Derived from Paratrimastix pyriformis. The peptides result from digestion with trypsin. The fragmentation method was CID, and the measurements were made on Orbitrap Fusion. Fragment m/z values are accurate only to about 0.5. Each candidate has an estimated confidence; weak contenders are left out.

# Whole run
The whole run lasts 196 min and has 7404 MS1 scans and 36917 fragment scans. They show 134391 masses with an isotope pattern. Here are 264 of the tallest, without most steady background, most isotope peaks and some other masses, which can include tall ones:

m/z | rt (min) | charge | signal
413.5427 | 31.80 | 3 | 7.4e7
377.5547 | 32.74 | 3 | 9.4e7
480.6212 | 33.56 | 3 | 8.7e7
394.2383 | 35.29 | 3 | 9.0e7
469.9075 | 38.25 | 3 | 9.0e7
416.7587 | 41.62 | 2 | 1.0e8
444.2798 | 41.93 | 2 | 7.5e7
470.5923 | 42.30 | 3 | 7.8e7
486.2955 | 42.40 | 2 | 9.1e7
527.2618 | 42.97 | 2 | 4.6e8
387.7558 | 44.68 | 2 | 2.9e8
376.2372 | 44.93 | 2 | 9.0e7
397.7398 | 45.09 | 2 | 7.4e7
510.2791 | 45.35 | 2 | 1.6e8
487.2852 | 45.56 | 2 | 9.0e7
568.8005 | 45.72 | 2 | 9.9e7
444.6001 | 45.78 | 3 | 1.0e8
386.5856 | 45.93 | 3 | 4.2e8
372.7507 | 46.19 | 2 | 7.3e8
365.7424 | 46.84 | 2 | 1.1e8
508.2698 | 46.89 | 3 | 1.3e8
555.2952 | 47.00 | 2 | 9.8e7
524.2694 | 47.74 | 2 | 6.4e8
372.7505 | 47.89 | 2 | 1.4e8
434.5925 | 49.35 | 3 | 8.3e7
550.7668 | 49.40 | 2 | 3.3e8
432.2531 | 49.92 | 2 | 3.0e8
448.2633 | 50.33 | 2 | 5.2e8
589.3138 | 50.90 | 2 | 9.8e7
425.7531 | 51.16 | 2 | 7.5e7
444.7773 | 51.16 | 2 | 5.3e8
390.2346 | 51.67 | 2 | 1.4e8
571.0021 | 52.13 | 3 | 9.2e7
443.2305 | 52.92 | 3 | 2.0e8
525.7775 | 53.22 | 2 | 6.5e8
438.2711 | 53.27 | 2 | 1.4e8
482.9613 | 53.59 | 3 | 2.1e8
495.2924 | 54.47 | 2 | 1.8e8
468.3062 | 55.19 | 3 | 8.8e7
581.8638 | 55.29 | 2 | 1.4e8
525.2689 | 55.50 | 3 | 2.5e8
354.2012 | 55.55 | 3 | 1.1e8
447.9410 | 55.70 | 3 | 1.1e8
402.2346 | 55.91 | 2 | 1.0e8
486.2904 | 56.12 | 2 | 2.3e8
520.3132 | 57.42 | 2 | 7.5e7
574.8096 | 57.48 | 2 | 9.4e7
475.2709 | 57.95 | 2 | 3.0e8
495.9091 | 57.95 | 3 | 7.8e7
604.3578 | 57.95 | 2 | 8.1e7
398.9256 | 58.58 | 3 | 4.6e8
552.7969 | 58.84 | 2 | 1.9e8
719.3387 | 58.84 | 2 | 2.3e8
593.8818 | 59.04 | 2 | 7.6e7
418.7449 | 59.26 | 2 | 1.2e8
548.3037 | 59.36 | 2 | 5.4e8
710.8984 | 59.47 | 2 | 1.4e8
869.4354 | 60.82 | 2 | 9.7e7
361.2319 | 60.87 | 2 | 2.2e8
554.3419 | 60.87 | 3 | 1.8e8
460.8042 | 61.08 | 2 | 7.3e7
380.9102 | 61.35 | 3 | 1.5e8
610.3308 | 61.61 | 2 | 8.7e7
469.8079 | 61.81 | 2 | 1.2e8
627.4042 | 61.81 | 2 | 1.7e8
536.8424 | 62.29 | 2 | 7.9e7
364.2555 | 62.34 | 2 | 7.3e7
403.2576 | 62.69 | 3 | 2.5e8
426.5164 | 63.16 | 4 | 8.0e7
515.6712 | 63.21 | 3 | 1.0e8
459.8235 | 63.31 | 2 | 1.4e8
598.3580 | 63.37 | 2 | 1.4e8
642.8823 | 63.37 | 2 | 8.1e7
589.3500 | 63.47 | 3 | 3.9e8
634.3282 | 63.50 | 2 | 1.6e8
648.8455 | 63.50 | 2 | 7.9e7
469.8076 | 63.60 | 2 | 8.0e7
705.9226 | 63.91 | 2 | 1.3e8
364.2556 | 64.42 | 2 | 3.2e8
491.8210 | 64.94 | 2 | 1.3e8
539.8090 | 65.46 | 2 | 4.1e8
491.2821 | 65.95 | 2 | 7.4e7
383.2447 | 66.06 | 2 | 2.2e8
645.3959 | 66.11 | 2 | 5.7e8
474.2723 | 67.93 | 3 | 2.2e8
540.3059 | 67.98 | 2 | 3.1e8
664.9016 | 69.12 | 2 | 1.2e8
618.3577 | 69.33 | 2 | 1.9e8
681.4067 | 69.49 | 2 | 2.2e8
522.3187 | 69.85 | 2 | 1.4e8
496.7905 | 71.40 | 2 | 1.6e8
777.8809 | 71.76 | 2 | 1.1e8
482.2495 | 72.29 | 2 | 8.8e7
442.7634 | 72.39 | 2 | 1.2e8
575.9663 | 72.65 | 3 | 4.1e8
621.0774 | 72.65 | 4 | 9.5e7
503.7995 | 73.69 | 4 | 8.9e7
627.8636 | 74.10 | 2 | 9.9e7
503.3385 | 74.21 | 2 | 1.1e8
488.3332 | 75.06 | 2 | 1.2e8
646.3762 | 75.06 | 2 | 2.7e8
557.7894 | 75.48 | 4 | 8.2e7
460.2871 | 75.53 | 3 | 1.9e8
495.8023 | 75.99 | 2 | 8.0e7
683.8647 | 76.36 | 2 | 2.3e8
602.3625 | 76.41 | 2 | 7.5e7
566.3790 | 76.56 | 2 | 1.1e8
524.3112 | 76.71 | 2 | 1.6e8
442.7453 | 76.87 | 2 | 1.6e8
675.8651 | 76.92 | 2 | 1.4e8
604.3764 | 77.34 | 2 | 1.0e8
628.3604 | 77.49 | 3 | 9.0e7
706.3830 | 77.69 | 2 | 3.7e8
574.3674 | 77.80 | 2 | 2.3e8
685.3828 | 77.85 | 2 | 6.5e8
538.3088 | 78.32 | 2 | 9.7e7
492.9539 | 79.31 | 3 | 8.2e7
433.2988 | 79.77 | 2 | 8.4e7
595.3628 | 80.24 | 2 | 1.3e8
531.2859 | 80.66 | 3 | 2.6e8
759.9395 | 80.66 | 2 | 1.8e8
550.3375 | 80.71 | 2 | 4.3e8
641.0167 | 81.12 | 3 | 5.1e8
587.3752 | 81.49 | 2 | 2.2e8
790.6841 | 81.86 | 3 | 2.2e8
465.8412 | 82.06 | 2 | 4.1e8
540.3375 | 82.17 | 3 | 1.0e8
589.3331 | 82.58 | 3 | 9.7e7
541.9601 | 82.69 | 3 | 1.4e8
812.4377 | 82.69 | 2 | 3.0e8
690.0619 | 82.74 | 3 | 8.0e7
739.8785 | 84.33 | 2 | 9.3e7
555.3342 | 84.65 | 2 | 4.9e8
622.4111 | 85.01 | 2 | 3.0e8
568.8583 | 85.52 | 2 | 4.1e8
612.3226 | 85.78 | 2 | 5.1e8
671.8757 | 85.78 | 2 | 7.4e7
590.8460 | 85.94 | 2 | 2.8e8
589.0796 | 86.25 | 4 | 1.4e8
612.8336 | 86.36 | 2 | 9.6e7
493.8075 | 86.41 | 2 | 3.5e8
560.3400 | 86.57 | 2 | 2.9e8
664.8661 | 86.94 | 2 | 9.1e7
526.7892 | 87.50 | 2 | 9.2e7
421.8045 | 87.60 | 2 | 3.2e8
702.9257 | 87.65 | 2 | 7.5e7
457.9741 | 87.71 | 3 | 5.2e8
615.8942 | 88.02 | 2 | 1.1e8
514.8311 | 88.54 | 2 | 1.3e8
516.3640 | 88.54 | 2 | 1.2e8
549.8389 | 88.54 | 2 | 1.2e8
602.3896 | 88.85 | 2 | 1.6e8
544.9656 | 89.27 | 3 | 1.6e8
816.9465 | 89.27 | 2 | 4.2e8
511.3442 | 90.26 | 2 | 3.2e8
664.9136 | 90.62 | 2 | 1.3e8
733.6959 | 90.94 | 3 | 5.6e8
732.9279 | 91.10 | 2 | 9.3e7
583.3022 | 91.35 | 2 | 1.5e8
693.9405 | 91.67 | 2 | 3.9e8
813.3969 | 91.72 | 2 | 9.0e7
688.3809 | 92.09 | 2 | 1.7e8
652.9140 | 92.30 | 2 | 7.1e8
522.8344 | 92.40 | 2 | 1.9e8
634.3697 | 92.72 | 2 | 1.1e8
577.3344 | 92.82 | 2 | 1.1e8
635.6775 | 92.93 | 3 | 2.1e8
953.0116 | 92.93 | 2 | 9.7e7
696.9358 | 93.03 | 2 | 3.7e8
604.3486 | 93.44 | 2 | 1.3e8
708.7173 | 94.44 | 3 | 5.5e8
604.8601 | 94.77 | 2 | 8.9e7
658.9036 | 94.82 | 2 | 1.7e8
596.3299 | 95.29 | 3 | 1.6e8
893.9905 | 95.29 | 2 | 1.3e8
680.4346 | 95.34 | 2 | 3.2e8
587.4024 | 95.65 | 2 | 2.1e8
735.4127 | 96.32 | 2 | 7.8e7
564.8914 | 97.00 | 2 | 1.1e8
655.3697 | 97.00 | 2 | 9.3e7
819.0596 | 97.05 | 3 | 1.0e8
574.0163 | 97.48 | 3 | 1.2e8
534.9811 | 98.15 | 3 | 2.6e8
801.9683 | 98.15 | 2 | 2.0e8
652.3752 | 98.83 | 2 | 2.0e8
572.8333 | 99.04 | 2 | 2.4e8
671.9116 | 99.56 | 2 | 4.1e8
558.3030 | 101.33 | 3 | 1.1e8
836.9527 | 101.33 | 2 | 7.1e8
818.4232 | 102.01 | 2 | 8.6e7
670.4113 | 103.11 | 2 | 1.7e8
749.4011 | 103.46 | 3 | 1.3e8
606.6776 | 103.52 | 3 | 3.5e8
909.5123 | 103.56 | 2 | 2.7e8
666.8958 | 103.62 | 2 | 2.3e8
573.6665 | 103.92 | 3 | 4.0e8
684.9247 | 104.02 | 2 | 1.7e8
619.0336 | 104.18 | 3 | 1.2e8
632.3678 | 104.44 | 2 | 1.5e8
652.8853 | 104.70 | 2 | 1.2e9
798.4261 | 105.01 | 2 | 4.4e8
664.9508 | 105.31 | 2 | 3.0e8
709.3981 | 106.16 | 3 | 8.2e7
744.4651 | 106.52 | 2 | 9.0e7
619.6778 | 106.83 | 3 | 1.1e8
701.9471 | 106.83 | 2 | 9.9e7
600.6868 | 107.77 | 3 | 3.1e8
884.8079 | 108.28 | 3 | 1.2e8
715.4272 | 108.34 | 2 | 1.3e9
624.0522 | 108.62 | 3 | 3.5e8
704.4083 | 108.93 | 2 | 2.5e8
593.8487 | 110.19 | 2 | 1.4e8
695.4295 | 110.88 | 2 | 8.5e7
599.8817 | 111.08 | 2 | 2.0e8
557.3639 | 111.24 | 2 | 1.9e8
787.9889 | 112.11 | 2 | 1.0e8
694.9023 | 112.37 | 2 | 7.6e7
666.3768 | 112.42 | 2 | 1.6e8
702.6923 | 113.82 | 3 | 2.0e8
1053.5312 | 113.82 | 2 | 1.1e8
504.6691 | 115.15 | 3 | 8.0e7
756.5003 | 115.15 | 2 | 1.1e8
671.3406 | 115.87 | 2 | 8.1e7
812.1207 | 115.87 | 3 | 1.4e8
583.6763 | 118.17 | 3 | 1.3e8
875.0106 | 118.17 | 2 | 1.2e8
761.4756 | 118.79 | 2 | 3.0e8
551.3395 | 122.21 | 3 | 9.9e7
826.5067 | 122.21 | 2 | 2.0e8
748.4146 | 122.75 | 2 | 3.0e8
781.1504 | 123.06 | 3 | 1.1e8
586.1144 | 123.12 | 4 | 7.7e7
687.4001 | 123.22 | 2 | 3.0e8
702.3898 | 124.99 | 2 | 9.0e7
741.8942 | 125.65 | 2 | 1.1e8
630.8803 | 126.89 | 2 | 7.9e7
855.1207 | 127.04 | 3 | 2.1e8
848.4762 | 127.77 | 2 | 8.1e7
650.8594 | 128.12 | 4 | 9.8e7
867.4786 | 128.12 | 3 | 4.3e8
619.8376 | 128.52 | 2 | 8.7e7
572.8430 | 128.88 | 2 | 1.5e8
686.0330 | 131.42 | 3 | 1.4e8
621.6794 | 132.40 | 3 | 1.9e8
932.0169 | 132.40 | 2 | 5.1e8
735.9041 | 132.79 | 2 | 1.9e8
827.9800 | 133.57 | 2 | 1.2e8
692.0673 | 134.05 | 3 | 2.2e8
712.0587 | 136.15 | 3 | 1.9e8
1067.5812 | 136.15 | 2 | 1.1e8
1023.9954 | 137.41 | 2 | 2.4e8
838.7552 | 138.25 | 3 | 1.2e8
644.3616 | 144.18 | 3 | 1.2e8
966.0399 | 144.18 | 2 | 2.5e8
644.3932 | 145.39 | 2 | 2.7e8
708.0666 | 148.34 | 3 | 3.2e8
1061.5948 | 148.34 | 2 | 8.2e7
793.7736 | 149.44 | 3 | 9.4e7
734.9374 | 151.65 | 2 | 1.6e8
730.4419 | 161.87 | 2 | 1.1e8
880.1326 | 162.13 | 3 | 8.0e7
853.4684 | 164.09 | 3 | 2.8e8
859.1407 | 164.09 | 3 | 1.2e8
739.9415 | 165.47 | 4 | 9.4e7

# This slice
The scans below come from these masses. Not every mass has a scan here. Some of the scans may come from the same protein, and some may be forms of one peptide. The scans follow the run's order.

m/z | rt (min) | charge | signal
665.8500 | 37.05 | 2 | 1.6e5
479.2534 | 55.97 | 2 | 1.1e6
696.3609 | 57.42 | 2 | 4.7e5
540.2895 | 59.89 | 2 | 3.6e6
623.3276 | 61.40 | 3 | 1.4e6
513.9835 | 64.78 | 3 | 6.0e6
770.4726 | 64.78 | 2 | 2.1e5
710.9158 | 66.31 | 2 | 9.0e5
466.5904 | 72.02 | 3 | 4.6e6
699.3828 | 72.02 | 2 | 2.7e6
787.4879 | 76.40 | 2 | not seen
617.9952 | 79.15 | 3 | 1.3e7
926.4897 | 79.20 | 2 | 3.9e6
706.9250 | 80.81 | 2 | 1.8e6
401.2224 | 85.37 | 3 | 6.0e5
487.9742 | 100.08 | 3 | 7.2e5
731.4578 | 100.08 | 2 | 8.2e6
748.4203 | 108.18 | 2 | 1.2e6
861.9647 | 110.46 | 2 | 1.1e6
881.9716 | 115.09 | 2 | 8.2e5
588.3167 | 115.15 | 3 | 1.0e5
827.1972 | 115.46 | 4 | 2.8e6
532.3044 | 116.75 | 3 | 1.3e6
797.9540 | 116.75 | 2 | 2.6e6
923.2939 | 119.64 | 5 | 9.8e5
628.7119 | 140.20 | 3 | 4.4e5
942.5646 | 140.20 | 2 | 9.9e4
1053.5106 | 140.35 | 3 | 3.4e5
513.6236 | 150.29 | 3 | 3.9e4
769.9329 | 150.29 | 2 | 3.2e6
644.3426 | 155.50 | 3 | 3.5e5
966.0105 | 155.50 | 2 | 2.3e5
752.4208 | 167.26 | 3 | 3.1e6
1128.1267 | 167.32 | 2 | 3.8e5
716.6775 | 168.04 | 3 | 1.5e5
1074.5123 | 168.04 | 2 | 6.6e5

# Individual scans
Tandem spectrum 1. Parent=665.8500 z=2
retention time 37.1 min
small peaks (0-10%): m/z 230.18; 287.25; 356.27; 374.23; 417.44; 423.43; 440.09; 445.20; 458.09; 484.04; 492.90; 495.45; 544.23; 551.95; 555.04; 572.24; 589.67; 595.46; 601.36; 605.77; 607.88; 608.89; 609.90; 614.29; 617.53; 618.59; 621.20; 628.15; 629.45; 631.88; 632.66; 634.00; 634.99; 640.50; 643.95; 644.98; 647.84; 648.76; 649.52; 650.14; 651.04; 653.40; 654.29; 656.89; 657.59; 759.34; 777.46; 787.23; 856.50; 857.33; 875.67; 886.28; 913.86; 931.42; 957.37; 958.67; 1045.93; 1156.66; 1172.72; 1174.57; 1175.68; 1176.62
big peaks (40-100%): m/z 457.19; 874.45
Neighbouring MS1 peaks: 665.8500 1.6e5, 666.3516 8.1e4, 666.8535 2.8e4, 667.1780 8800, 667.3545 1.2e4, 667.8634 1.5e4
Assignment: (+229.16)-GSAVTNDGPQR
Posterior probability: 0.99
Source protein: Phthiocerol synthesis polyketide synthase type I PpsE (PAPYR_3712, A0ABQ8ULC0)
Annotated peaks: 374.23 = b2; 440.09 = y4-NH3; 445.20 = b3; 457.19 = y4; 458.09 = y4+i; 544.23 = b4; 572.24 = y5; 656.89 = prec-H2O²⁺; 759.34 = b6; 787.23 = y7; 874.45 = b7; 931.42 = b8; 1156.66 = b10

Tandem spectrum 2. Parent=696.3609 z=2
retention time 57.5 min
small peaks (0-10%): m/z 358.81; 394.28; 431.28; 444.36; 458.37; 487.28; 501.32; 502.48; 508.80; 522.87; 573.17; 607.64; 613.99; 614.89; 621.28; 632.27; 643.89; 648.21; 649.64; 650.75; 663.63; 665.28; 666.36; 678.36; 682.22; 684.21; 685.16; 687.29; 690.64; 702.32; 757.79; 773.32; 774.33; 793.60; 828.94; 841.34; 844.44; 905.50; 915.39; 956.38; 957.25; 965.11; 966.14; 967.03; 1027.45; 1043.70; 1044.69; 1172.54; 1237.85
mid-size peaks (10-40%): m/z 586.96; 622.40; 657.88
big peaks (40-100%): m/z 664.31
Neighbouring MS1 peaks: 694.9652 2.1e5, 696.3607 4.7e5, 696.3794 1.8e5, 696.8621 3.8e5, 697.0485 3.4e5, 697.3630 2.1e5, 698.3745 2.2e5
Assignment: (+229.16)-AAEM(+15.99)AADVAAAR
Posterior probability: 0.90
Source protein: Cation-chloride cotransporter (PAPYR_3333, A0ABQ8US18)
Annotated peaks: 487.28 = y5; 501.32 = b3; 687.29 = prec-H2O²⁺; 905.50 = b7

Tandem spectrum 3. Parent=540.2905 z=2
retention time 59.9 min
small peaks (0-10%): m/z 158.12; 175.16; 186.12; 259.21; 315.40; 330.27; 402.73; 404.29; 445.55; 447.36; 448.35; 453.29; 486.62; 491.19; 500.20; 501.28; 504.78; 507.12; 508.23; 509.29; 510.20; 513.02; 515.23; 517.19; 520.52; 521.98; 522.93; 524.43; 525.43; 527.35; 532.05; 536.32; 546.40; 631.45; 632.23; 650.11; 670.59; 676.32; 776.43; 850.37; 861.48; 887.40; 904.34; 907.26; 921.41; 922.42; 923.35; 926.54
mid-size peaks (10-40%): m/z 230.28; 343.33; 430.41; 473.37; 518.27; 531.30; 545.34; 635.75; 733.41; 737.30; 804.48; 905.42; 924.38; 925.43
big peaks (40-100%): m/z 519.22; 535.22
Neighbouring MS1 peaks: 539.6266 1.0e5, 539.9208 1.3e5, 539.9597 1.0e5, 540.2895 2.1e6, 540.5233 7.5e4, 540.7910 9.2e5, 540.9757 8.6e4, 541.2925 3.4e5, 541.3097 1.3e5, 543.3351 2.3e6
Assignment: (+229.16)-LSDMGATR
Posterior probability: 0.99
Source protein: ADP-ribosylation factor 1 (PAPYR_5603, A0ABQ8UMD0)
Annotated peaks: 175.16 = y1; 315.40 = a1; 343.33 = b1; 404.29 = y4; 430.41 = b2; 518.27 = y5-NH3; 527.35 = b3-H2O; 531.30 = prec-H2O²⁺; 535.22 = y5; 536.32 = y5+i; 545.34 = b3; 546.40 = b3+i; 676.32 = b4; 733.41 = b5; 737.30 = y7; 776.43 = a6; 804.48 = b6; 887.40 = b7-H2O; 905.42 = b7

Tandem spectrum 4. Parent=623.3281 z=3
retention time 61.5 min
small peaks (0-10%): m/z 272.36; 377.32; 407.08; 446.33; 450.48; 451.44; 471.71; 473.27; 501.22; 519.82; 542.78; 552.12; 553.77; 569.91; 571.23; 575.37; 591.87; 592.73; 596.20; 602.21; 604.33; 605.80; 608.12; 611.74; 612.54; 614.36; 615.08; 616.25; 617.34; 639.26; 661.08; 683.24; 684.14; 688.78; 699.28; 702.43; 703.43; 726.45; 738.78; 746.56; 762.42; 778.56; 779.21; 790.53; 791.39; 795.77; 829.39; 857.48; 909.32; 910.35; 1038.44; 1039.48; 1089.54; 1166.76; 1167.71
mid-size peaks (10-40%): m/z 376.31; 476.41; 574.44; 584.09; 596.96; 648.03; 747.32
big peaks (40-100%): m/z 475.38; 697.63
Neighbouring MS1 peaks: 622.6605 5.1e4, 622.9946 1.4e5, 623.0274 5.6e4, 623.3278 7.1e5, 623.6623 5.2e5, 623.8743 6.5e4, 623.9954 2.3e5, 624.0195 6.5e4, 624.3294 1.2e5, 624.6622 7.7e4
Assignment: (+229.16)-EAAC(+57.02)TM(+15.99)EQQVVK(+229.16)
Posterior probability: 0.99
Source protein: Calcium load-activated calcium channel (PAPYR_5230, A0ABQ8UKJ5)
Annotated peaks: 376.31 = y1; 377.32 = y1+i; 446.33 = b6-H2O²⁺; 473.27 = a3; 475.38 = y2; 476.41 = y2+i; 519.82 = b7²⁺; 574.44 = y3; 575.37 = y3+i; 584.09 = b8²⁺; 648.03 = b9²⁺; 697.63 = b10²⁺; 702.43 = y4; 703.43 = y4+i; 747.32 = b11²⁺; 909.32 = b6; 910.35 = b6+i; 1038.44 = b7

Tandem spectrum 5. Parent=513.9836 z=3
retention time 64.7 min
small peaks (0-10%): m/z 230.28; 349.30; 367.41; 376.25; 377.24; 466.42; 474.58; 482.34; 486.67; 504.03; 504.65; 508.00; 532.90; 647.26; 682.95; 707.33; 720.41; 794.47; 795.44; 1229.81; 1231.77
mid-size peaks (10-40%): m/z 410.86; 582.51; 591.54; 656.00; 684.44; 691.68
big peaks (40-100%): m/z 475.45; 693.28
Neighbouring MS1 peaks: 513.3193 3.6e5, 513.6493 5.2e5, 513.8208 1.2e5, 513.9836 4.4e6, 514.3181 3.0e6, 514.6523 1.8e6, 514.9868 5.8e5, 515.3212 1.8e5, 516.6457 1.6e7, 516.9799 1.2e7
Assignment: (+229.16)-FVDESK(+229.16)K(+229.16)
Posterior probability: 0.99
Source protein: 40S ribosomal protein S16-1 (PAPYR_5594, A0ABQ8UHB8)
Annotated peaks: 376.25 = y1; 377.24 = b1; 410.86 = y3²⁺; 466.42 = y4-H2O²⁺; 475.45 = y4²⁺; 508.00 = prec-H2O³⁺; 532.90 = y5²⁺; 582.51 = y6²⁺; 591.54 = b3; 720.41 = b4

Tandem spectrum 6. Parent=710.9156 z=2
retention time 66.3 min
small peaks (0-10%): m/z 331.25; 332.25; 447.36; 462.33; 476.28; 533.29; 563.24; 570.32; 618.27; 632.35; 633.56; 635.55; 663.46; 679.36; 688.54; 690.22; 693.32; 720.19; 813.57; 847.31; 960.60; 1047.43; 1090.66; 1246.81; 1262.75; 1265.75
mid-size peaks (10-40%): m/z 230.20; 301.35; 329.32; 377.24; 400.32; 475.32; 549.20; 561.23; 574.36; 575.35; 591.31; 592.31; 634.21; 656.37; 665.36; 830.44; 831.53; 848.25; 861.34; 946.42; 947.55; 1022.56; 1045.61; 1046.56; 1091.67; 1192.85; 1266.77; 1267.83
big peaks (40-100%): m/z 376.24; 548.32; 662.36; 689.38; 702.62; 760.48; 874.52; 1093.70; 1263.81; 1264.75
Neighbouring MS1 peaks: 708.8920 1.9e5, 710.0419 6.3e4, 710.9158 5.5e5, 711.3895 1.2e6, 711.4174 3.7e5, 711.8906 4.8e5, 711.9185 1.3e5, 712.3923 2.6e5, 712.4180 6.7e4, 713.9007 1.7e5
Relative to scan 4, this peptide measures about 447.15 Da lighter. Recurring here: that scan's y1, y2 and y3. Moved by the same mass: scan 4's b6 to 462.33 (b2 here), b7 to 591.31 (b3 here).
Assignment: (+229.16)-TMEQQVVK(+229.16)
Posterior probability: 0.90
Source protein: Calcium load-activated calcium channel (PAPYR_5230, A0ABQ8UKJ5)
Annotated peaks: 331.25 = b1; 376.24 = y1; 377.24 = y1+i; 462.33 = b2; 475.32 = y2; 476.28 = y2+i; 563.24 = a3; 574.36 = y3; 591.31 = b3; 813.57 = y5-NH3; 830.44 = y5; 847.31 = b5; 946.42 = b6; 1045.61 = b7; 1090.66 = y7

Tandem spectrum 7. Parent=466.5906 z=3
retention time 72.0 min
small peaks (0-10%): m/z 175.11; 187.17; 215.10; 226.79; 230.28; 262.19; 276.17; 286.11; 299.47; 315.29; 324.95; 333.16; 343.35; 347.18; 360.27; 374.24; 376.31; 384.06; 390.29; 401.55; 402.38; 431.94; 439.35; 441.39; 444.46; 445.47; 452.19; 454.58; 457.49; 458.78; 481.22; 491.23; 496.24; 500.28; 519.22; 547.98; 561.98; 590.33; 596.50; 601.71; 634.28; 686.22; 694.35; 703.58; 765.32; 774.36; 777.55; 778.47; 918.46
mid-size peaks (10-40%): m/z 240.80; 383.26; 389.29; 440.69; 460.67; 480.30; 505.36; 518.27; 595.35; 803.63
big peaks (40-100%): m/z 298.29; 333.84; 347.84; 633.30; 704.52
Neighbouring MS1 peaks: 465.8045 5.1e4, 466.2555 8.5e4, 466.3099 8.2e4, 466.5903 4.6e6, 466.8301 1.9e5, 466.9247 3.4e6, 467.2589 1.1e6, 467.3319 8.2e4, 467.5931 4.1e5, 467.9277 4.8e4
Assignment: (+229.16)-LHDVADEITR
Posterior probability: 0.99
Source protein: Cation-chloride cotransporter (PAPYR_3333, A0ABQ8US18)
Annotated peaks: 175.11 = y1; 240.80 = b2²⁺; 276.17 = y2; 298.29 = b3²⁺; 315.29 = a1; 343.35 = b1; 347.84 = b4²⁺; 374.24 = b5-H2O²⁺; 383.26 = b5²⁺; 389.29 = y3; 390.29 = y3+i; 402.38 = y7²⁺; 440.69 = b6²⁺; 460.67 = prec-H2O³⁺; 480.30 = b2; 481.22 = b2+i; 505.36 = b7²⁺; 518.27 = y4; 561.98 = b8²⁺; 595.35 = b3; 596.50 = b3+i; 633.30 = y5; 634.28 = y5+i; 694.35 = b4; 704.52 = y6; 803.63 = y7; 918.46 = y8

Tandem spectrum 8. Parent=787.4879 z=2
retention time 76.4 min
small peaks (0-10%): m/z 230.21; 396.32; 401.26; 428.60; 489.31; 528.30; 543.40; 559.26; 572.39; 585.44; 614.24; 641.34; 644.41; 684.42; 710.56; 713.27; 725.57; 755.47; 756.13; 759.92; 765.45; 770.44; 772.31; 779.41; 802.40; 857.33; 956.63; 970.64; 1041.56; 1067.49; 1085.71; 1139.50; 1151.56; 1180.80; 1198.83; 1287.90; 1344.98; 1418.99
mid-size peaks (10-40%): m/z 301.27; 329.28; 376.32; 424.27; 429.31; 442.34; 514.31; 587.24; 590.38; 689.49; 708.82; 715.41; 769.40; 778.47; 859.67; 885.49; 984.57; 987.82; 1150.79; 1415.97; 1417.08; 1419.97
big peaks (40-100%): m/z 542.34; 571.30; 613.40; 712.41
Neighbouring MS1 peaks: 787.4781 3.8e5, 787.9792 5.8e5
Assignment: not identified

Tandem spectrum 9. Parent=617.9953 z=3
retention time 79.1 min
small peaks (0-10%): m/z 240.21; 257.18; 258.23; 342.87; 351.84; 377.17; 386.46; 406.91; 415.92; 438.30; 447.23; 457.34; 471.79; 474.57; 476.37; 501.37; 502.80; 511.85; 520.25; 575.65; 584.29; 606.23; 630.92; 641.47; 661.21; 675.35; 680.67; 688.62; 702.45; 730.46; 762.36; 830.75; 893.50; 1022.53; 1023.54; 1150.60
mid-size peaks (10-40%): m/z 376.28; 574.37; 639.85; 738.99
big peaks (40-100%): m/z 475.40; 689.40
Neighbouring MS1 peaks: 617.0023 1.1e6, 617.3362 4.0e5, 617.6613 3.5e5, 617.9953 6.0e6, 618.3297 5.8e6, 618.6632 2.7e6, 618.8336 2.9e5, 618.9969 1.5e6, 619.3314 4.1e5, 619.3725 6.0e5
Relative to scan 4, the neutral mass is about 16.00 Da lighter. The peaks in common include scan 4's y1, y2, y3 and y4. Moved by the same mass, divided by the ion's charge: scan 4's b6 to 893.50, b7 to 1022.53, b7²⁺ to 511.85, b8²⁺ to 575.65, b9²⁺ to 639.85.
Assignment: (+229.16)-EAAC(+57.02)TMEQQVVK(+229.16)
Posterior probability: 0.99
Source protein: Calcium load-activated calcium channel (PAPYR_5230, A0ABQ8UKJ5)
Annotated peaks: 376.28 = y1; 377.17 = y1+i; 438.30 = b6-H2O²⁺; 447.23 = b6²⁺; 475.40 = y2; 476.37 = y2+i; 511.85 = b7²⁺; 574.37 = y3; 575.65 = b8²⁺; 630.92 = b9-H2O²⁺; 639.85 = b9²⁺; 661.21 = b4; 689.40 = b10²⁺; 702.45 = y4; 738.99 = b11²⁺; 762.36 = b5; 893.50 = b6; 1022.53 = b7; 1023.54 = b7+i

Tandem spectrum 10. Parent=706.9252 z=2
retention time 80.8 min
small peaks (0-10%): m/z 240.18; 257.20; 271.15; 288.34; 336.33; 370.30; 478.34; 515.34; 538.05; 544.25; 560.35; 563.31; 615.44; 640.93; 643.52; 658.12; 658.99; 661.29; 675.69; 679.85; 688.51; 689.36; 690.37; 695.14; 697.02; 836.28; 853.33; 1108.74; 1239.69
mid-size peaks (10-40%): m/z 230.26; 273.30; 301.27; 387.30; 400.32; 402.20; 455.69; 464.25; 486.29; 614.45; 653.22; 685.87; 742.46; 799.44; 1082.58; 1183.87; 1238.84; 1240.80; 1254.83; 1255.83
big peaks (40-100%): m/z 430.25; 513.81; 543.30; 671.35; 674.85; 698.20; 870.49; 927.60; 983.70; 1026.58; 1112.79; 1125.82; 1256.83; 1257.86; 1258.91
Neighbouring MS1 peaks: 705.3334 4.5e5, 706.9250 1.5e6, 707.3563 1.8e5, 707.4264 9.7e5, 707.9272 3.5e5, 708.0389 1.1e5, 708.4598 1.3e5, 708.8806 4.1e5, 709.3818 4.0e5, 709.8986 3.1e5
Assignment: (+229.16)-AELQQQVVLR
Posterior probability: 0.99
Source protein: Ribosome biogenesis ATPase RIX7 (PAPYR_3578, A0ABQ8US64)
Annotated peaks: 271.15 = y2-NH3; 273.30 = a1; 288.34 = y2; 301.27 = b1; 370.30 = y3-NH3; 387.30 = y3; 402.20 = a2; 430.25 = b2; 486.29 = y4; 515.34 = a3; 543.30 = b3; 544.25 = b3+i; 614.45 = y5; 615.44 = y5+i; 671.35 = b4; 698.20 = prec-H2O²⁺; 742.46 = y6; 799.44 = b5; 870.49 = y7; 927.60 = b6; 983.70 = y8; 1026.58 = b7; 1108.74 = b8-NH3; 1112.79 = y9; 1238.84 = b9; 1239.69 = b9+i

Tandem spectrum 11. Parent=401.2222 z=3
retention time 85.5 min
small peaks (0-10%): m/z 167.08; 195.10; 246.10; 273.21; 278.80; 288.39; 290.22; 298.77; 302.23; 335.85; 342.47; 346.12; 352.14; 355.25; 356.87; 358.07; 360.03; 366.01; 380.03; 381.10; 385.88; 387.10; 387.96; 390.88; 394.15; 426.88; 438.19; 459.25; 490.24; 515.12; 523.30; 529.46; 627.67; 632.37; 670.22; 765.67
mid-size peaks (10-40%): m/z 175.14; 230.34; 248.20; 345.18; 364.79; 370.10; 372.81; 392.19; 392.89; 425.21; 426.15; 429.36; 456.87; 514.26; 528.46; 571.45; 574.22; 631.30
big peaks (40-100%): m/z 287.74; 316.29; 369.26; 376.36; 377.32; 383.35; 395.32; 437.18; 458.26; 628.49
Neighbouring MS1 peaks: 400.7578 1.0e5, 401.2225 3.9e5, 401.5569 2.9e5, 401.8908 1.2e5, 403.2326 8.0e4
Assignment: (+229.16)-DLLGHFDR
Posterior probability: 0.99
Source protein: 40S ribosomal protein S16-1 (PAPYR_5594, A0ABQ8UHB8)
Annotated peaks: 175.14 = y1; 287.74 = y4²⁺; 290.22 = y2; 316.29 = y5²⁺; 345.18 = b1; 372.81 = y6²⁺; 383.35 = b5²⁺; 395.32 = prec-H2O³⁺; 429.36 = y7²⁺; 437.18 = y3; 438.19 = y3+i; 456.87 = b6²⁺; 458.26 = b2; 459.25 = b2+i; 514.26 = b7²⁺; 571.45 = b3; 574.22 = y4; 628.49 = b4; 631.30 = y5; 632.37 = y5+i

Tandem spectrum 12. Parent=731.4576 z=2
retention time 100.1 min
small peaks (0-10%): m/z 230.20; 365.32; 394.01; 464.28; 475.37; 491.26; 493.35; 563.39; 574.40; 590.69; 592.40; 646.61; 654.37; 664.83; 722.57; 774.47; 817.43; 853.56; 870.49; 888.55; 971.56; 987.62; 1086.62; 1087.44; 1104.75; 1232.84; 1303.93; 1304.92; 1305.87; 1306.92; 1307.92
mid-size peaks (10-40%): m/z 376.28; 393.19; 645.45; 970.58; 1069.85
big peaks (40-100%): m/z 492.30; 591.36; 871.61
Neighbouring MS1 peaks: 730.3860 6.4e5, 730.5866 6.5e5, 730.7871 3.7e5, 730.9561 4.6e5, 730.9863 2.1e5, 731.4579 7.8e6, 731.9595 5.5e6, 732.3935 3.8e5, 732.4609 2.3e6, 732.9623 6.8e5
Assignment: (+229.16)-YVVPEAVVK(+229.16)
Posterior probability: 0.99
Source protein: Cation-chloride cotransporter (PAPYR_3333, A0ABQ8US18)
Annotated peaks: 365.32 = a1; 376.28 = y1; 393.19 = b1; 394.01 = b1+i; 464.28 = a2; 475.37 = y2; 492.30 = b2; 493.35 = b2+i; 563.39 = a3; 574.40 = y3; 591.36 = b3; 592.40 = b3+i; 645.45 = y4; 646.61 = y4+i; 722.57 = prec-H2O²⁺; 774.47 = y5; 817.43 = b5; 853.56 = y6-H2O; 870.49 = b6-H2O; 871.61 = y6; 888.55 = b6; 970.58 = y7; 971.56 = y7+i; 987.62 = b7; 1069.85 = y8; 1086.62 = b8; 1087.44 = b8+i

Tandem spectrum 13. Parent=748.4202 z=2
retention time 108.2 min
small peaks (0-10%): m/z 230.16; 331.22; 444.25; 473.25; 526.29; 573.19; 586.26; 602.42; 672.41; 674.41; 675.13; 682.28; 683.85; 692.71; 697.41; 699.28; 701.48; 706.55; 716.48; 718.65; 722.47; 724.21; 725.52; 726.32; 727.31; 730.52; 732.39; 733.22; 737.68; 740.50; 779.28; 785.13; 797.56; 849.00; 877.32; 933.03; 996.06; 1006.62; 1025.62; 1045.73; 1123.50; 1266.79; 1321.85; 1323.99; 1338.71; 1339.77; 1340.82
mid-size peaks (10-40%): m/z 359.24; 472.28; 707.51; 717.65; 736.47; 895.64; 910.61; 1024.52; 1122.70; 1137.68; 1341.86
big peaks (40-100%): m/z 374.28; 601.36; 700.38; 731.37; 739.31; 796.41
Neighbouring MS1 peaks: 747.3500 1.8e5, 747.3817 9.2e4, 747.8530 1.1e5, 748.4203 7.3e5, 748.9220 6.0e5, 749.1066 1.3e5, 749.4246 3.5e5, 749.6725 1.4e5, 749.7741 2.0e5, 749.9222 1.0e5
Assignment: (+229.16)-ELEVPLPDAAGR
Posterior probability: 0.99
Source protein: Ribosome biogenesis ATPase RIX7 (PAPYR_3578, A0ABQ8US64)
Annotated peaks: 331.22 = a1; 359.24 = b1; 374.28 = y4; 444.25 = a2; 472.28 = b2; 473.25 = b2+i; 586.26 = y6; 601.36 = b3; 602.42 = b3+i; 672.41 = a4; 700.38 = b4; 701.48 = b4+i; 739.31 = prec-H2O²⁺; 796.41 = y8; 895.64 = y9; 910.61 = b6; 1006.62 = y10-H2O; 1024.52 = y10; 1025.62 = y10+i; 1122.70 = b8; 1123.50 = b8+i; 1137.68 = y11; 1321.85 = b11

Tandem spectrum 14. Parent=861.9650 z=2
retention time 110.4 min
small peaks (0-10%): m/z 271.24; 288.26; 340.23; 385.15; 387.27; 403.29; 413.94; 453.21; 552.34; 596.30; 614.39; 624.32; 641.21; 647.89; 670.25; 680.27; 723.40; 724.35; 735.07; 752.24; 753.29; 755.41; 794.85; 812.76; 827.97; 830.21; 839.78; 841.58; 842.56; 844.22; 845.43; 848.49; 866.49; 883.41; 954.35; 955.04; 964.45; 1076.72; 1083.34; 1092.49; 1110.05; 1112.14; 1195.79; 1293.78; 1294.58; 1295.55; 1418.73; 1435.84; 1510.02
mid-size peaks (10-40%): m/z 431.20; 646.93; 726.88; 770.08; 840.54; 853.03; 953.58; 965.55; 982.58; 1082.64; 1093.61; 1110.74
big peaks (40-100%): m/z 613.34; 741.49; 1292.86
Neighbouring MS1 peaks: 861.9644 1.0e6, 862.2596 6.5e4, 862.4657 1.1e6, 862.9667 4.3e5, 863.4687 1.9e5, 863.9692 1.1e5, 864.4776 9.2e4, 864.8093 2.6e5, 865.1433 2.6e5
Assignment: VNGC(+57.02)PIELVQPEVLR
Posterior probability: 0.99
Source protein: 40S ribosomal protein S16-1 (PAPYR_5594, A0ABQ8UHB8)
Annotated peaks: 288.26 = y2; 387.27 = y3; 403.29 = a4; 431.20 = b4; 596.30 = y5-NH3; 613.34 = y5; 614.39 = y5+i; 624.32 = b6-NH3; 641.21 = b6; 646.93 = y11²⁺; 723.40 = y6-H2O; 726.88 = y12²⁺; 741.49 = y6; 753.29 = b7-NH3; 755.41 = y13²⁺; 840.54 = y7; 841.58 = y7+i; 853.03 = prec-H2O²⁺; 866.49 = b8-NH3; 883.41 = b8; 953.58 = y8; 964.45 = b9-H2O; 965.55 = b9-NH3; 982.58 = b9; 1082.64 = y9; 1092.49 = b10-H2O; 1093.61 = b10-NH3; 1110.74 = b10; 1195.79 = y10; 1292.86 = y11; 1293.78 = y11+i; 1418.73 = b13-NH3

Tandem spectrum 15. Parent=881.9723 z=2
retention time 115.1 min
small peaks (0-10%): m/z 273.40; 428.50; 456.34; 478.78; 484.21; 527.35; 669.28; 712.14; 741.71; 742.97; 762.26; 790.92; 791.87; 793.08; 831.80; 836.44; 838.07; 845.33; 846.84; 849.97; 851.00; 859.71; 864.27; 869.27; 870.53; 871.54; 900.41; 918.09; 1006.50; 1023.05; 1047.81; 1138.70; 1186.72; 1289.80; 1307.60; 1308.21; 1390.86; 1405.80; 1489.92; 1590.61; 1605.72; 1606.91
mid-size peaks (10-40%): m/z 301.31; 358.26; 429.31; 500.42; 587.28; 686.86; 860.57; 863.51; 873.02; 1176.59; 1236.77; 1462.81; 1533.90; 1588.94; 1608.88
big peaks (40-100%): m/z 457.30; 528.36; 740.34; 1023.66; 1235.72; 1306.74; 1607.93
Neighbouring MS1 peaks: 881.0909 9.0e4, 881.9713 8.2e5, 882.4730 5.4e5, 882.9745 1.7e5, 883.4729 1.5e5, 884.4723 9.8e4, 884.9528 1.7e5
Assignment: (+229.16)-AGVAPDC(+57.02)FELTVVR
Posterior probability: 0.99
Source protein: Phthiocerol synthesis polyketide synthase type I PpsE (PAPYR_3712, A0ABQ8ULC0)
Annotated peaks: 273.40 = a1; 301.31 = b1; 358.26 = b2; 429.31 = a3; 456.34 = y4-H2O; 457.30 = b3; 500.42 = a4; 528.36 = b4; 587.28 = y5; 740.34 = b6; 863.51 = y7; 873.02 = prec-H2O²⁺; 900.41 = b7; 1006.50 = y8-NH3; 1023.66 = y8; 1138.70 = y9; 1176.59 = b9; 1235.72 = y10; 1236.77 = y10+i; 1306.74 = y11; 1307.60 = y11+i; 1390.86 = b11; 1405.80 = y12; 1462.81 = y13; 1489.92 = b12; 1588.94 = b13

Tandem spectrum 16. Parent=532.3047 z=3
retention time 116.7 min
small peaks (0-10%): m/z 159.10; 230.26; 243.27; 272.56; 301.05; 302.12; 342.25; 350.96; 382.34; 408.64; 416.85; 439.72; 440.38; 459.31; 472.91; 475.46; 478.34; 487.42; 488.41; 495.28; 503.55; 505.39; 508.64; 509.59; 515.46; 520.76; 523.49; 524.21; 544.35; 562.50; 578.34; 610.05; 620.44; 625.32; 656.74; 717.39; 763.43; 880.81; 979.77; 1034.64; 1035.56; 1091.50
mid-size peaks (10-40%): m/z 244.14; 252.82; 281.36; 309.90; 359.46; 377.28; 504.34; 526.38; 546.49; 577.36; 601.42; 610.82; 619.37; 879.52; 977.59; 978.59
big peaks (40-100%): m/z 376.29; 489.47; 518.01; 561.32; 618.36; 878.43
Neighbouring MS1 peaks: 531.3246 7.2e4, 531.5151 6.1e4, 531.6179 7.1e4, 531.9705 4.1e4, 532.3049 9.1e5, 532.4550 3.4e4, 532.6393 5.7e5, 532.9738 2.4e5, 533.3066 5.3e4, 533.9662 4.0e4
Assignment: (+229.16)-FTVWDVGGQK(+229.16)
Posterior probability: 0.99
Source protein: ADP-ribosylation factor 1 (PAPYR_5603, A0ABQ8UMD0)
Annotated peaks: 159.10 = imm W; 252.82 = y2²⁺; 281.36 = y3²⁺; 309.90 = y4²⁺; 359.46 = y5²⁺; 376.29 = y1; 416.85 = y6²⁺; 439.72 = b5²⁺; 478.34 = b2; 489.47 = b6²⁺; 504.34 = y2; 505.39 = y2+i; 518.01 = b7²⁺; 526.38 = prec-H2O³⁺; 544.35 = y3-NH3; 546.49 = b8²⁺; 561.32 = y3; 562.50 = y3+i; 577.36 = b3; 578.34 = b3+i; 610.05 = y9²⁺; 610.82 = b9²⁺; 618.36 = y4; 619.37 = y4+i; 717.39 = y5; 763.43 = b4; 878.43 = b5; 879.52 = b5+i; 977.59 = b6; 978.59 = b6+i; 1034.64 = b7; 1091.50 = b8

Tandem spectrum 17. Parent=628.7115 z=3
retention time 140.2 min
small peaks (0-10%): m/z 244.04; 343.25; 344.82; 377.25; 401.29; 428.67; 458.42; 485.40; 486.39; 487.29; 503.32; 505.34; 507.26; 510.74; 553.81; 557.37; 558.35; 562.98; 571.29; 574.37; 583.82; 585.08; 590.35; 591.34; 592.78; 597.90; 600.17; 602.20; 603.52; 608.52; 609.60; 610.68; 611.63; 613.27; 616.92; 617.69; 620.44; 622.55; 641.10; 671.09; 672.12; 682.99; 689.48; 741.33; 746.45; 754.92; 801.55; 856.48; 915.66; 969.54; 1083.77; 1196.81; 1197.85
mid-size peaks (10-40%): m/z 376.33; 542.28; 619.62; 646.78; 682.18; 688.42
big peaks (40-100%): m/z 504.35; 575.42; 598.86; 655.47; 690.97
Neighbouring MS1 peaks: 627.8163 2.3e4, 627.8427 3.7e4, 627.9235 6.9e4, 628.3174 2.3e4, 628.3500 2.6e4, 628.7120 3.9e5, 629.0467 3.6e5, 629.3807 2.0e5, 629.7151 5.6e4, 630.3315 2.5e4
Assignment: (+229.16)-LDPSVDLNLLAQK(+229.16)
Posterior probability: 0.99
Source protein: Ribosome biogenesis ATPase RIX7 (PAPYR_3578, A0ABQ8US64)
Annotated peaks: 343.25 = b1; 344.82 = y4²⁺; 376.33 = y1; 377.25 = y1+i; 485.40 = b7²⁺; 504.35 = y2; 505.34 = y2+i; 542.28 = b8²⁺; 557.37 = y3-H2O; 558.35 = y3-NH3; 575.42 = y3; 598.86 = b9²⁺; 655.47 = b10²⁺; 682.18 = b11-H2O²⁺; 688.42 = y4; 689.48 = y4+i; 690.97 = b11²⁺; 741.33 = b5; 801.55 = y5; 856.48 = b6; 915.66 = y6; 969.54 = b7; 1083.77 = b8; 1196.81 = b9; 1197.85 = b9+i

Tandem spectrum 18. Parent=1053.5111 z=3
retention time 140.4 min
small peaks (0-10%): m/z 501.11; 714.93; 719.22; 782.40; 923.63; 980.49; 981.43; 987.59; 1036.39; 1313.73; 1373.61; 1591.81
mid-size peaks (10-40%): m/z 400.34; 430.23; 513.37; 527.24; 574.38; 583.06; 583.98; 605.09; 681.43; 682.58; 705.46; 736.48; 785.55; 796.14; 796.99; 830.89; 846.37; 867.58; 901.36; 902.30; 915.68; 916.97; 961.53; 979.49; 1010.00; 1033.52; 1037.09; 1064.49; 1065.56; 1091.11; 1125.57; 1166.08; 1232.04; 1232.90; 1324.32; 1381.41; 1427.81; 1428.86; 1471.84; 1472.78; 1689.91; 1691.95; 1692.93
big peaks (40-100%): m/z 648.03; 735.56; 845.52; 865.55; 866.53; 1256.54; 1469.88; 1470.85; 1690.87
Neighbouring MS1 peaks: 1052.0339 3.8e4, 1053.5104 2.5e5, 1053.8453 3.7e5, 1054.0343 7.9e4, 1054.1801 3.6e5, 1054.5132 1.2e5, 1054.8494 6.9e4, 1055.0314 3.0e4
Assignment: (+229.16)-ATVADDVYTFDYVPDDYNPSPALGPAR
Posterior probability: 0.99
Source protein: Protein kinase domain-containing protein (PAPYR_5088, A0ABQ8UKT2)
Annotated peaks: 400.34 = y4; 513.37 = y5; 681.43 = y7; 735.56 = y14²⁺; 796.14 = b12²⁺; 845.52 = b13²⁺; 865.55 = y9; 901.36 = b7; 961.53 = y10-H2O; 979.49 = y10; 980.49 = y10+i; 1064.49 = b8; 1125.57 = y11-NH3; 1427.81 = b11; 1469.88 = y14; 1689.91 = b13

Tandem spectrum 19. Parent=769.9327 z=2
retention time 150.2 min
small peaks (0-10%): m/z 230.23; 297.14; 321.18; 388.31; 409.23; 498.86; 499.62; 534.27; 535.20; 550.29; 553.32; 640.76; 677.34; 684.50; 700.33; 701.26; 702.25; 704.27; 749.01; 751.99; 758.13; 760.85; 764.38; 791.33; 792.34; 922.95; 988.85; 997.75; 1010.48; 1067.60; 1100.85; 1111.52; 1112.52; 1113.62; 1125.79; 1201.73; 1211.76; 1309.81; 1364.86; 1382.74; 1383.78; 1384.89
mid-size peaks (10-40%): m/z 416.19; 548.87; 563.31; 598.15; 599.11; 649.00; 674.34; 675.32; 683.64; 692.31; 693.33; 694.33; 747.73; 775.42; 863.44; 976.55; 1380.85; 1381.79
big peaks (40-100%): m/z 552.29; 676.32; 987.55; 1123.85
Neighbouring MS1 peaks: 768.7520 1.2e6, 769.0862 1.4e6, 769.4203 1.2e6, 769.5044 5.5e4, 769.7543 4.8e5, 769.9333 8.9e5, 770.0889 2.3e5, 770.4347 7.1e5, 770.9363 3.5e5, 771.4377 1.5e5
Assignment: (+229.16)-WFIVPDLTYR
Posterior probability: 0.99
Source protein: Phospholipase D Z (PAPYR_10215, A0ABQ8UC61)
Annotated peaks: 321.18 = y2-NH3; 388.31 = a1; 416.19 = b1; 534.27 = y4-H2O; 535.20 = y4-NH3 or a2; 552.29 = y4; 553.32 = y4+i; 563.31 = b2; 676.32 = b3; 677.34 = b3+i; 764.38 = y6; 775.42 = b4; 863.44 = y7; 976.55 = y8; 987.55 = b6; 1201.73 = b8; 1364.86 = b9

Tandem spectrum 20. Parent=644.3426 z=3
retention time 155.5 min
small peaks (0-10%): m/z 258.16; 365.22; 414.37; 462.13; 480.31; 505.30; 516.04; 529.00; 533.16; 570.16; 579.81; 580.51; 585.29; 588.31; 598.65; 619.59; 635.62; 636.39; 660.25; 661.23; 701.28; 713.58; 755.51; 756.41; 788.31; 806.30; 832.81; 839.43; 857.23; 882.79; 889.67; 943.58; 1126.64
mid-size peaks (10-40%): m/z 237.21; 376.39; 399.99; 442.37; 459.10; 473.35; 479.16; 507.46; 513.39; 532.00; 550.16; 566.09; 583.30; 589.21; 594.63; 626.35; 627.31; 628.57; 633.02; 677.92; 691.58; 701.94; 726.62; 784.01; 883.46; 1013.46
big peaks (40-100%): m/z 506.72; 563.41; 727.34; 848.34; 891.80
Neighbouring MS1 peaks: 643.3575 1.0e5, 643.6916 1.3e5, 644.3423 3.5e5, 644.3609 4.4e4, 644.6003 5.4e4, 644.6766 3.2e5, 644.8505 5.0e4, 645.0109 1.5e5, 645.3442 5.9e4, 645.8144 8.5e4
Assignment: (+229.16)-IAVIEQELQQANQSM
Posterior probability: 0.90
Source protein: Calcium load-activated calcium channel (PAPYR_5230, A0ABQ8UKJ5)
Annotated peaks: 365.22 = y3; 414.37 = b2; 442.37 = b6²⁺; 462.13 = y4-NH3; 479.16 = y4; 480.31 = y4+i; 506.72 = b7²⁺; 513.39 = b3; 550.16 = y5; 563.41 = b8²⁺; 579.81 = y10-H2O²⁺; 626.35 = b4; 627.31 = b9²⁺; 660.25 = y6-H2O; 661.23 = y6-NH3; 691.58 = b10²⁺; 727.34 = b11²⁺; 755.51 = b5; 784.01 = b12²⁺; 788.31 = y7-H2O; 806.30 = y7; 848.34 = b13²⁺; 883.46 = b6; 891.80 = b14²⁺

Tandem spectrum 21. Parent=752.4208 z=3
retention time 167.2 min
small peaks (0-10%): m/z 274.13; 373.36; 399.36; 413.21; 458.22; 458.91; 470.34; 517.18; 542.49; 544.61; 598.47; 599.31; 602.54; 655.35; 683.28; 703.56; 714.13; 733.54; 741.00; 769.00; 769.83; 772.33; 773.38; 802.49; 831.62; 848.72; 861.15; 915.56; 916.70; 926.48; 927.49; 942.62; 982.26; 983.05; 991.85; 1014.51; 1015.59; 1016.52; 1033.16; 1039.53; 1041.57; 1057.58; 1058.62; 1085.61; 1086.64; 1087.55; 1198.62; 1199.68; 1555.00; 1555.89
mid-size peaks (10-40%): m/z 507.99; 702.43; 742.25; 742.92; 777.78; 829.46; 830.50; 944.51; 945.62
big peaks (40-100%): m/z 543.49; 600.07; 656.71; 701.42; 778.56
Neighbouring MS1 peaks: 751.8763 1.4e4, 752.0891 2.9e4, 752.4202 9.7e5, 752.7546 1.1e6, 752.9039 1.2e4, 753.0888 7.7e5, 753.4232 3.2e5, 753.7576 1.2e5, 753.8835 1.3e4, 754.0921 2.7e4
Assignment: (+229.16)-TGDIDALVALLDGAPSGSVVR
Posterior probability: 0.99
Source protein: Phospholipase D Z (PAPYR_10215, A0ABQ8UC61)
Annotated peaks: 458.22 = b7²⁺; 507.99 = b8²⁺; 517.18 = y5; 543.49 = b9²⁺; 600.07 = b10²⁺; 656.71 = b11²⁺; 701.42 = y7; 702.43 = y7+i; 714.13 = b12²⁺; 733.54 = b13-H2O²⁺; 742.25 = b13²⁺; 772.33 = y8; 773.38 = y8+i; 777.78 = b14²⁺; 802.49 = b6; 829.46 = y9; 830.50 = y9+i; 915.56 = b7; 916.70 = b7+i; 926.48 = y10-H2O; 927.49 = y10-H2O+i; 944.51 = y10; 945.62 = y10+i; 1014.51 = b8; 1015.59 = b8+i; 1057.58 = y11; 1058.62 = y11+i; 1085.61 = b9; 1086.64 = b9+i; 1198.62 = b10

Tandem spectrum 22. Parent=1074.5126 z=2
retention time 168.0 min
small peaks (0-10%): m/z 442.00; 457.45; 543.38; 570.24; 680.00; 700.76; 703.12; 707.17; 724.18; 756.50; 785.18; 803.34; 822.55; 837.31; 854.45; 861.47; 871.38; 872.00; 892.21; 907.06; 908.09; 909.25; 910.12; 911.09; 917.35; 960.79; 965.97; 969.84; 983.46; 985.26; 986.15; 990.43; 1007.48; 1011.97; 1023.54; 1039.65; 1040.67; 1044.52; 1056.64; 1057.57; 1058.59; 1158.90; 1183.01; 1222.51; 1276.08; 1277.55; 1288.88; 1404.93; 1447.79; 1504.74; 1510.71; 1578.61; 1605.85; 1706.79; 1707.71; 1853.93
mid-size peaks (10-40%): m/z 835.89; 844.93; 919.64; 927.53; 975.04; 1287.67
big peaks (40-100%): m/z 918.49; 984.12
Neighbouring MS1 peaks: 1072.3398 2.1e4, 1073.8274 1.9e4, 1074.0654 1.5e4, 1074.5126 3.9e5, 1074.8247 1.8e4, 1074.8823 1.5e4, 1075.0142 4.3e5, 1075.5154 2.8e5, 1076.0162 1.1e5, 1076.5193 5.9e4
Assignment: (+229.16)-NILGEDWTEC(+57.02)GTTFIY
Posterior probability: 0.99
Source protein: Calcium load-activated calcium channel (PAPYR_5230, A0ABQ8UKJ5)
Annotated peaks: 457.45 = b2; 543.38 = y4; 570.24 = b3; 756.50 = b5; 861.47 = y7; 871.38 = b6; 990.43 = y8; 1057.57 = b7; 1058.59 = b7+i; 1287.67 = b9; 1447.79 = b10; 1504.74 = b11; 1578.61 = y13; 1605.85 = b12; 1706.79 = b13; 1707.71 = b13+i; 1853.93 = b14

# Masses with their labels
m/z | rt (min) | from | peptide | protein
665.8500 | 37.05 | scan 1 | (+229.16)-GSAVTNDGPQR | Phthiocerol synthesis polyketide synthase type I PpsE (A0ABQ8ULC0)
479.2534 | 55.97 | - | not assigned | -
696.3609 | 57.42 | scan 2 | (+229.16)-AAEM(+15.99)AADVAAAR | Cation-chloride cotransporter (A0ABQ8US18)
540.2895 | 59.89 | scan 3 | (+229.16)-LSDMGATR | ADP-ribosylation factor 1 (A0ABQ8UMD0)
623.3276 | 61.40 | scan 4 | (+229.16)-EAAC(+57.02)TM(+15.99)EQQVVK(+229.16) | Calcium load-activated calcium channel (A0ABQ8UKJ5)
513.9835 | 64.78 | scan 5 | (+229.16)-FVDESK(+229.16)K(+229.16) | 40S ribosomal protein S16-1 (A0ABQ8UHB8)
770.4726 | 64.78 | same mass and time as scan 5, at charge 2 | (+229.16)-FVDESK(+229.16)K(+229.16) | 40S ribosomal protein S16-1 (A0ABQ8UHB8)
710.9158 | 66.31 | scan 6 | (+229.16)-TMEQQVVK(+229.16) | Calcium load-activated calcium channel (A0ABQ8UKJ5)
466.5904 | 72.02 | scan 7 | (+229.16)-LHDVADEITR | Cation-chloride cotransporter (A0ABQ8US18)
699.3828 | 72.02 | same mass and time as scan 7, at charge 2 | (+229.16)-LHDVADEITR | Cation-chloride cotransporter (A0ABQ8US18)
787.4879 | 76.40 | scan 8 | not assigned | -
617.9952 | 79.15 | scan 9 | (+229.16)-EAAC(+57.02)TMEQQVVK(+229.16) | Calcium load-activated calcium channel (A0ABQ8UKJ5)
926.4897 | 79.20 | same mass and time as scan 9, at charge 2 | (+229.16)-EAAC(+57.02)TMEQQVVK(+229.16) | Calcium load-activated calcium channel (A0ABQ8UKJ5)
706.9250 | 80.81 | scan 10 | (+229.16)-AELQQQVVLR | Ribosome biogenesis ATPase RIX7 (A0ABQ8US64)
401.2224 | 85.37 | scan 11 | (+229.16)-DLLGHFDR | 40S ribosomal protein S16-1 (A0ABQ8UHB8)
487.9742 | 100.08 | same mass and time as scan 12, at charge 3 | (+229.16)-YVVPEAVVK(+229.16) | Cation-chloride cotransporter (A0ABQ8US18)
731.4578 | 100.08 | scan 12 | (+229.16)-YVVPEAVVK(+229.16) | Cation-chloride cotransporter (A0ABQ8US18)
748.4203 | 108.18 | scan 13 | (+229.16)-ELEVPLPDAAGR | Ribosome biogenesis ATPase RIX7 (A0ABQ8US64)
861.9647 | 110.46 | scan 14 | VNGC(+57.02)PIELVQPEVLR | 40S ribosomal protein S16-1 (A0ABQ8UHB8)
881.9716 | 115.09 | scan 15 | (+229.16)-AGVAPDC(+57.02)FELTVVR | Phthiocerol synthesis polyketide synthase type I PpsE (A0ABQ8ULC0)
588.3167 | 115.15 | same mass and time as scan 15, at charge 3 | (+229.16)-AGVAPDC(+57.02)FELTVVR | Phthiocerol synthesis polyketide synthase type I PpsE (A0ABQ8ULC0)
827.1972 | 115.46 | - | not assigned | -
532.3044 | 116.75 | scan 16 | (+229.16)-FTVWDVGGQK(+229.16) | ADP-ribosylation factor 1 (A0ABQ8UMD0)
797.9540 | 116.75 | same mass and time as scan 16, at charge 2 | (+229.16)-FTVWDVGGQK(+229.16) | ADP-ribosylation factor 1 (A0ABQ8UMD0)
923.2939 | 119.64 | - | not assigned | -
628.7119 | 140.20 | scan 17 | (+229.16)-LDPSVDLNLLAQK(+229.16) | Ribosome biogenesis ATPase RIX7 (A0ABQ8US64)
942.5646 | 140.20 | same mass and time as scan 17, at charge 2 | (+229.16)-LDPSVDLNLLAQK(+229.16) | Ribosome biogenesis ATPase RIX7 (A0ABQ8US64)
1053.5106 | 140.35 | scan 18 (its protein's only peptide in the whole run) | (+229.16)-ATVADDVYTFDYVPDDYNPSPALGPAR | Protein kinase domain-containing protein (A0ABQ8UKT2) (rests on one peptide)
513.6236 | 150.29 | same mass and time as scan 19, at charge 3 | (+229.16)-WFIVPDLTYR | Phospholipase D Z (A0ABQ8UC61)
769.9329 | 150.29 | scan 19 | (+229.16)-WFIVPDLTYR | Phospholipase D Z (A0ABQ8UC61)
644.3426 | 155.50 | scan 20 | (+229.16)-IAVIEQELQQANQSM | Calcium load-activated calcium channel (A0ABQ8UKJ5)
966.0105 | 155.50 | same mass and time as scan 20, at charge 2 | (+229.16)-IAVIEQELQQANQSM | Calcium load-activated calcium channel (A0ABQ8UKJ5)
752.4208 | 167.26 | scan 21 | (+229.16)-TGDIDALVALLDGAPSGSVVR | Phospholipase D Z (A0ABQ8UC61)
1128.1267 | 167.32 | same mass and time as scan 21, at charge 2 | (+229.16)-TGDIDALVALLDGAPSGSVVR | Phospholipase D Z (A0ABQ8UC61)
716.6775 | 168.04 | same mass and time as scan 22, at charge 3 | (+229.16)-NILGEDWTEC(+57.02)GTTFIY | Calcium load-activated calcium channel (A0ABQ8UKJ5)
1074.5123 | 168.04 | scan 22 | (+229.16)-NILGEDWTEC(+57.02)GTTFIY | Calcium load-activated calcium channel (A0ABQ8UKJ5)

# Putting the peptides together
- Scans 1 and 15: 2 peptides of Phthiocerol synthesis polyketide synthase type I PpsE (PAPYR_3712, A0ABQ8ULC0). These scans cover residues 773-783 and 2466-2479 of its 2519 residues.
- Scans 2, 7 and 12: 3 peptides of Cation-chloride cotransporter (PAPYR_3333, A0ABQ8US18). These scans cover residues 502-511, 514-522 and 949-960 of its 1192 residues.
- Scans 3 and 16: 2 peptides of ADP-ribosylation factor 1 (PAPYR_5603, A0ABQ8UMD0). These scans cover residues 63-72 and 153-160 of its 186 residues.
- Scans 4, 6, 9, 20 and 22: 4 peptides of Calcium load-activated calcium channel (PAPYR_5230, A0ABQ8UKJ5). These scans cover residues 51-62, 66-80 and 129-144 of its 180 residues.
- Scans 5, 11 and 14: 3 peptides of 40S ribosomal protein S16-1 (PAPYR_5594, A0ABQ8UHB8). These scans cover residues 32-46, 97-103 and 108-115 of its 144 residues.
- Scans 10, 13 and 17: 3 peptides of Ribosome biogenesis ATPase RIX7 (PAPYR_3578, A0ABQ8US64). These scans cover residues 345-357, 628-637 and 772-783 of its 925 residues.
- Scans 19 and 21: 2 peptides of Phospholipase D Z (PAPYR_10215, A0ABQ8UC61). These scans cover residues 698-718 and 786-795 of its 2165 residues.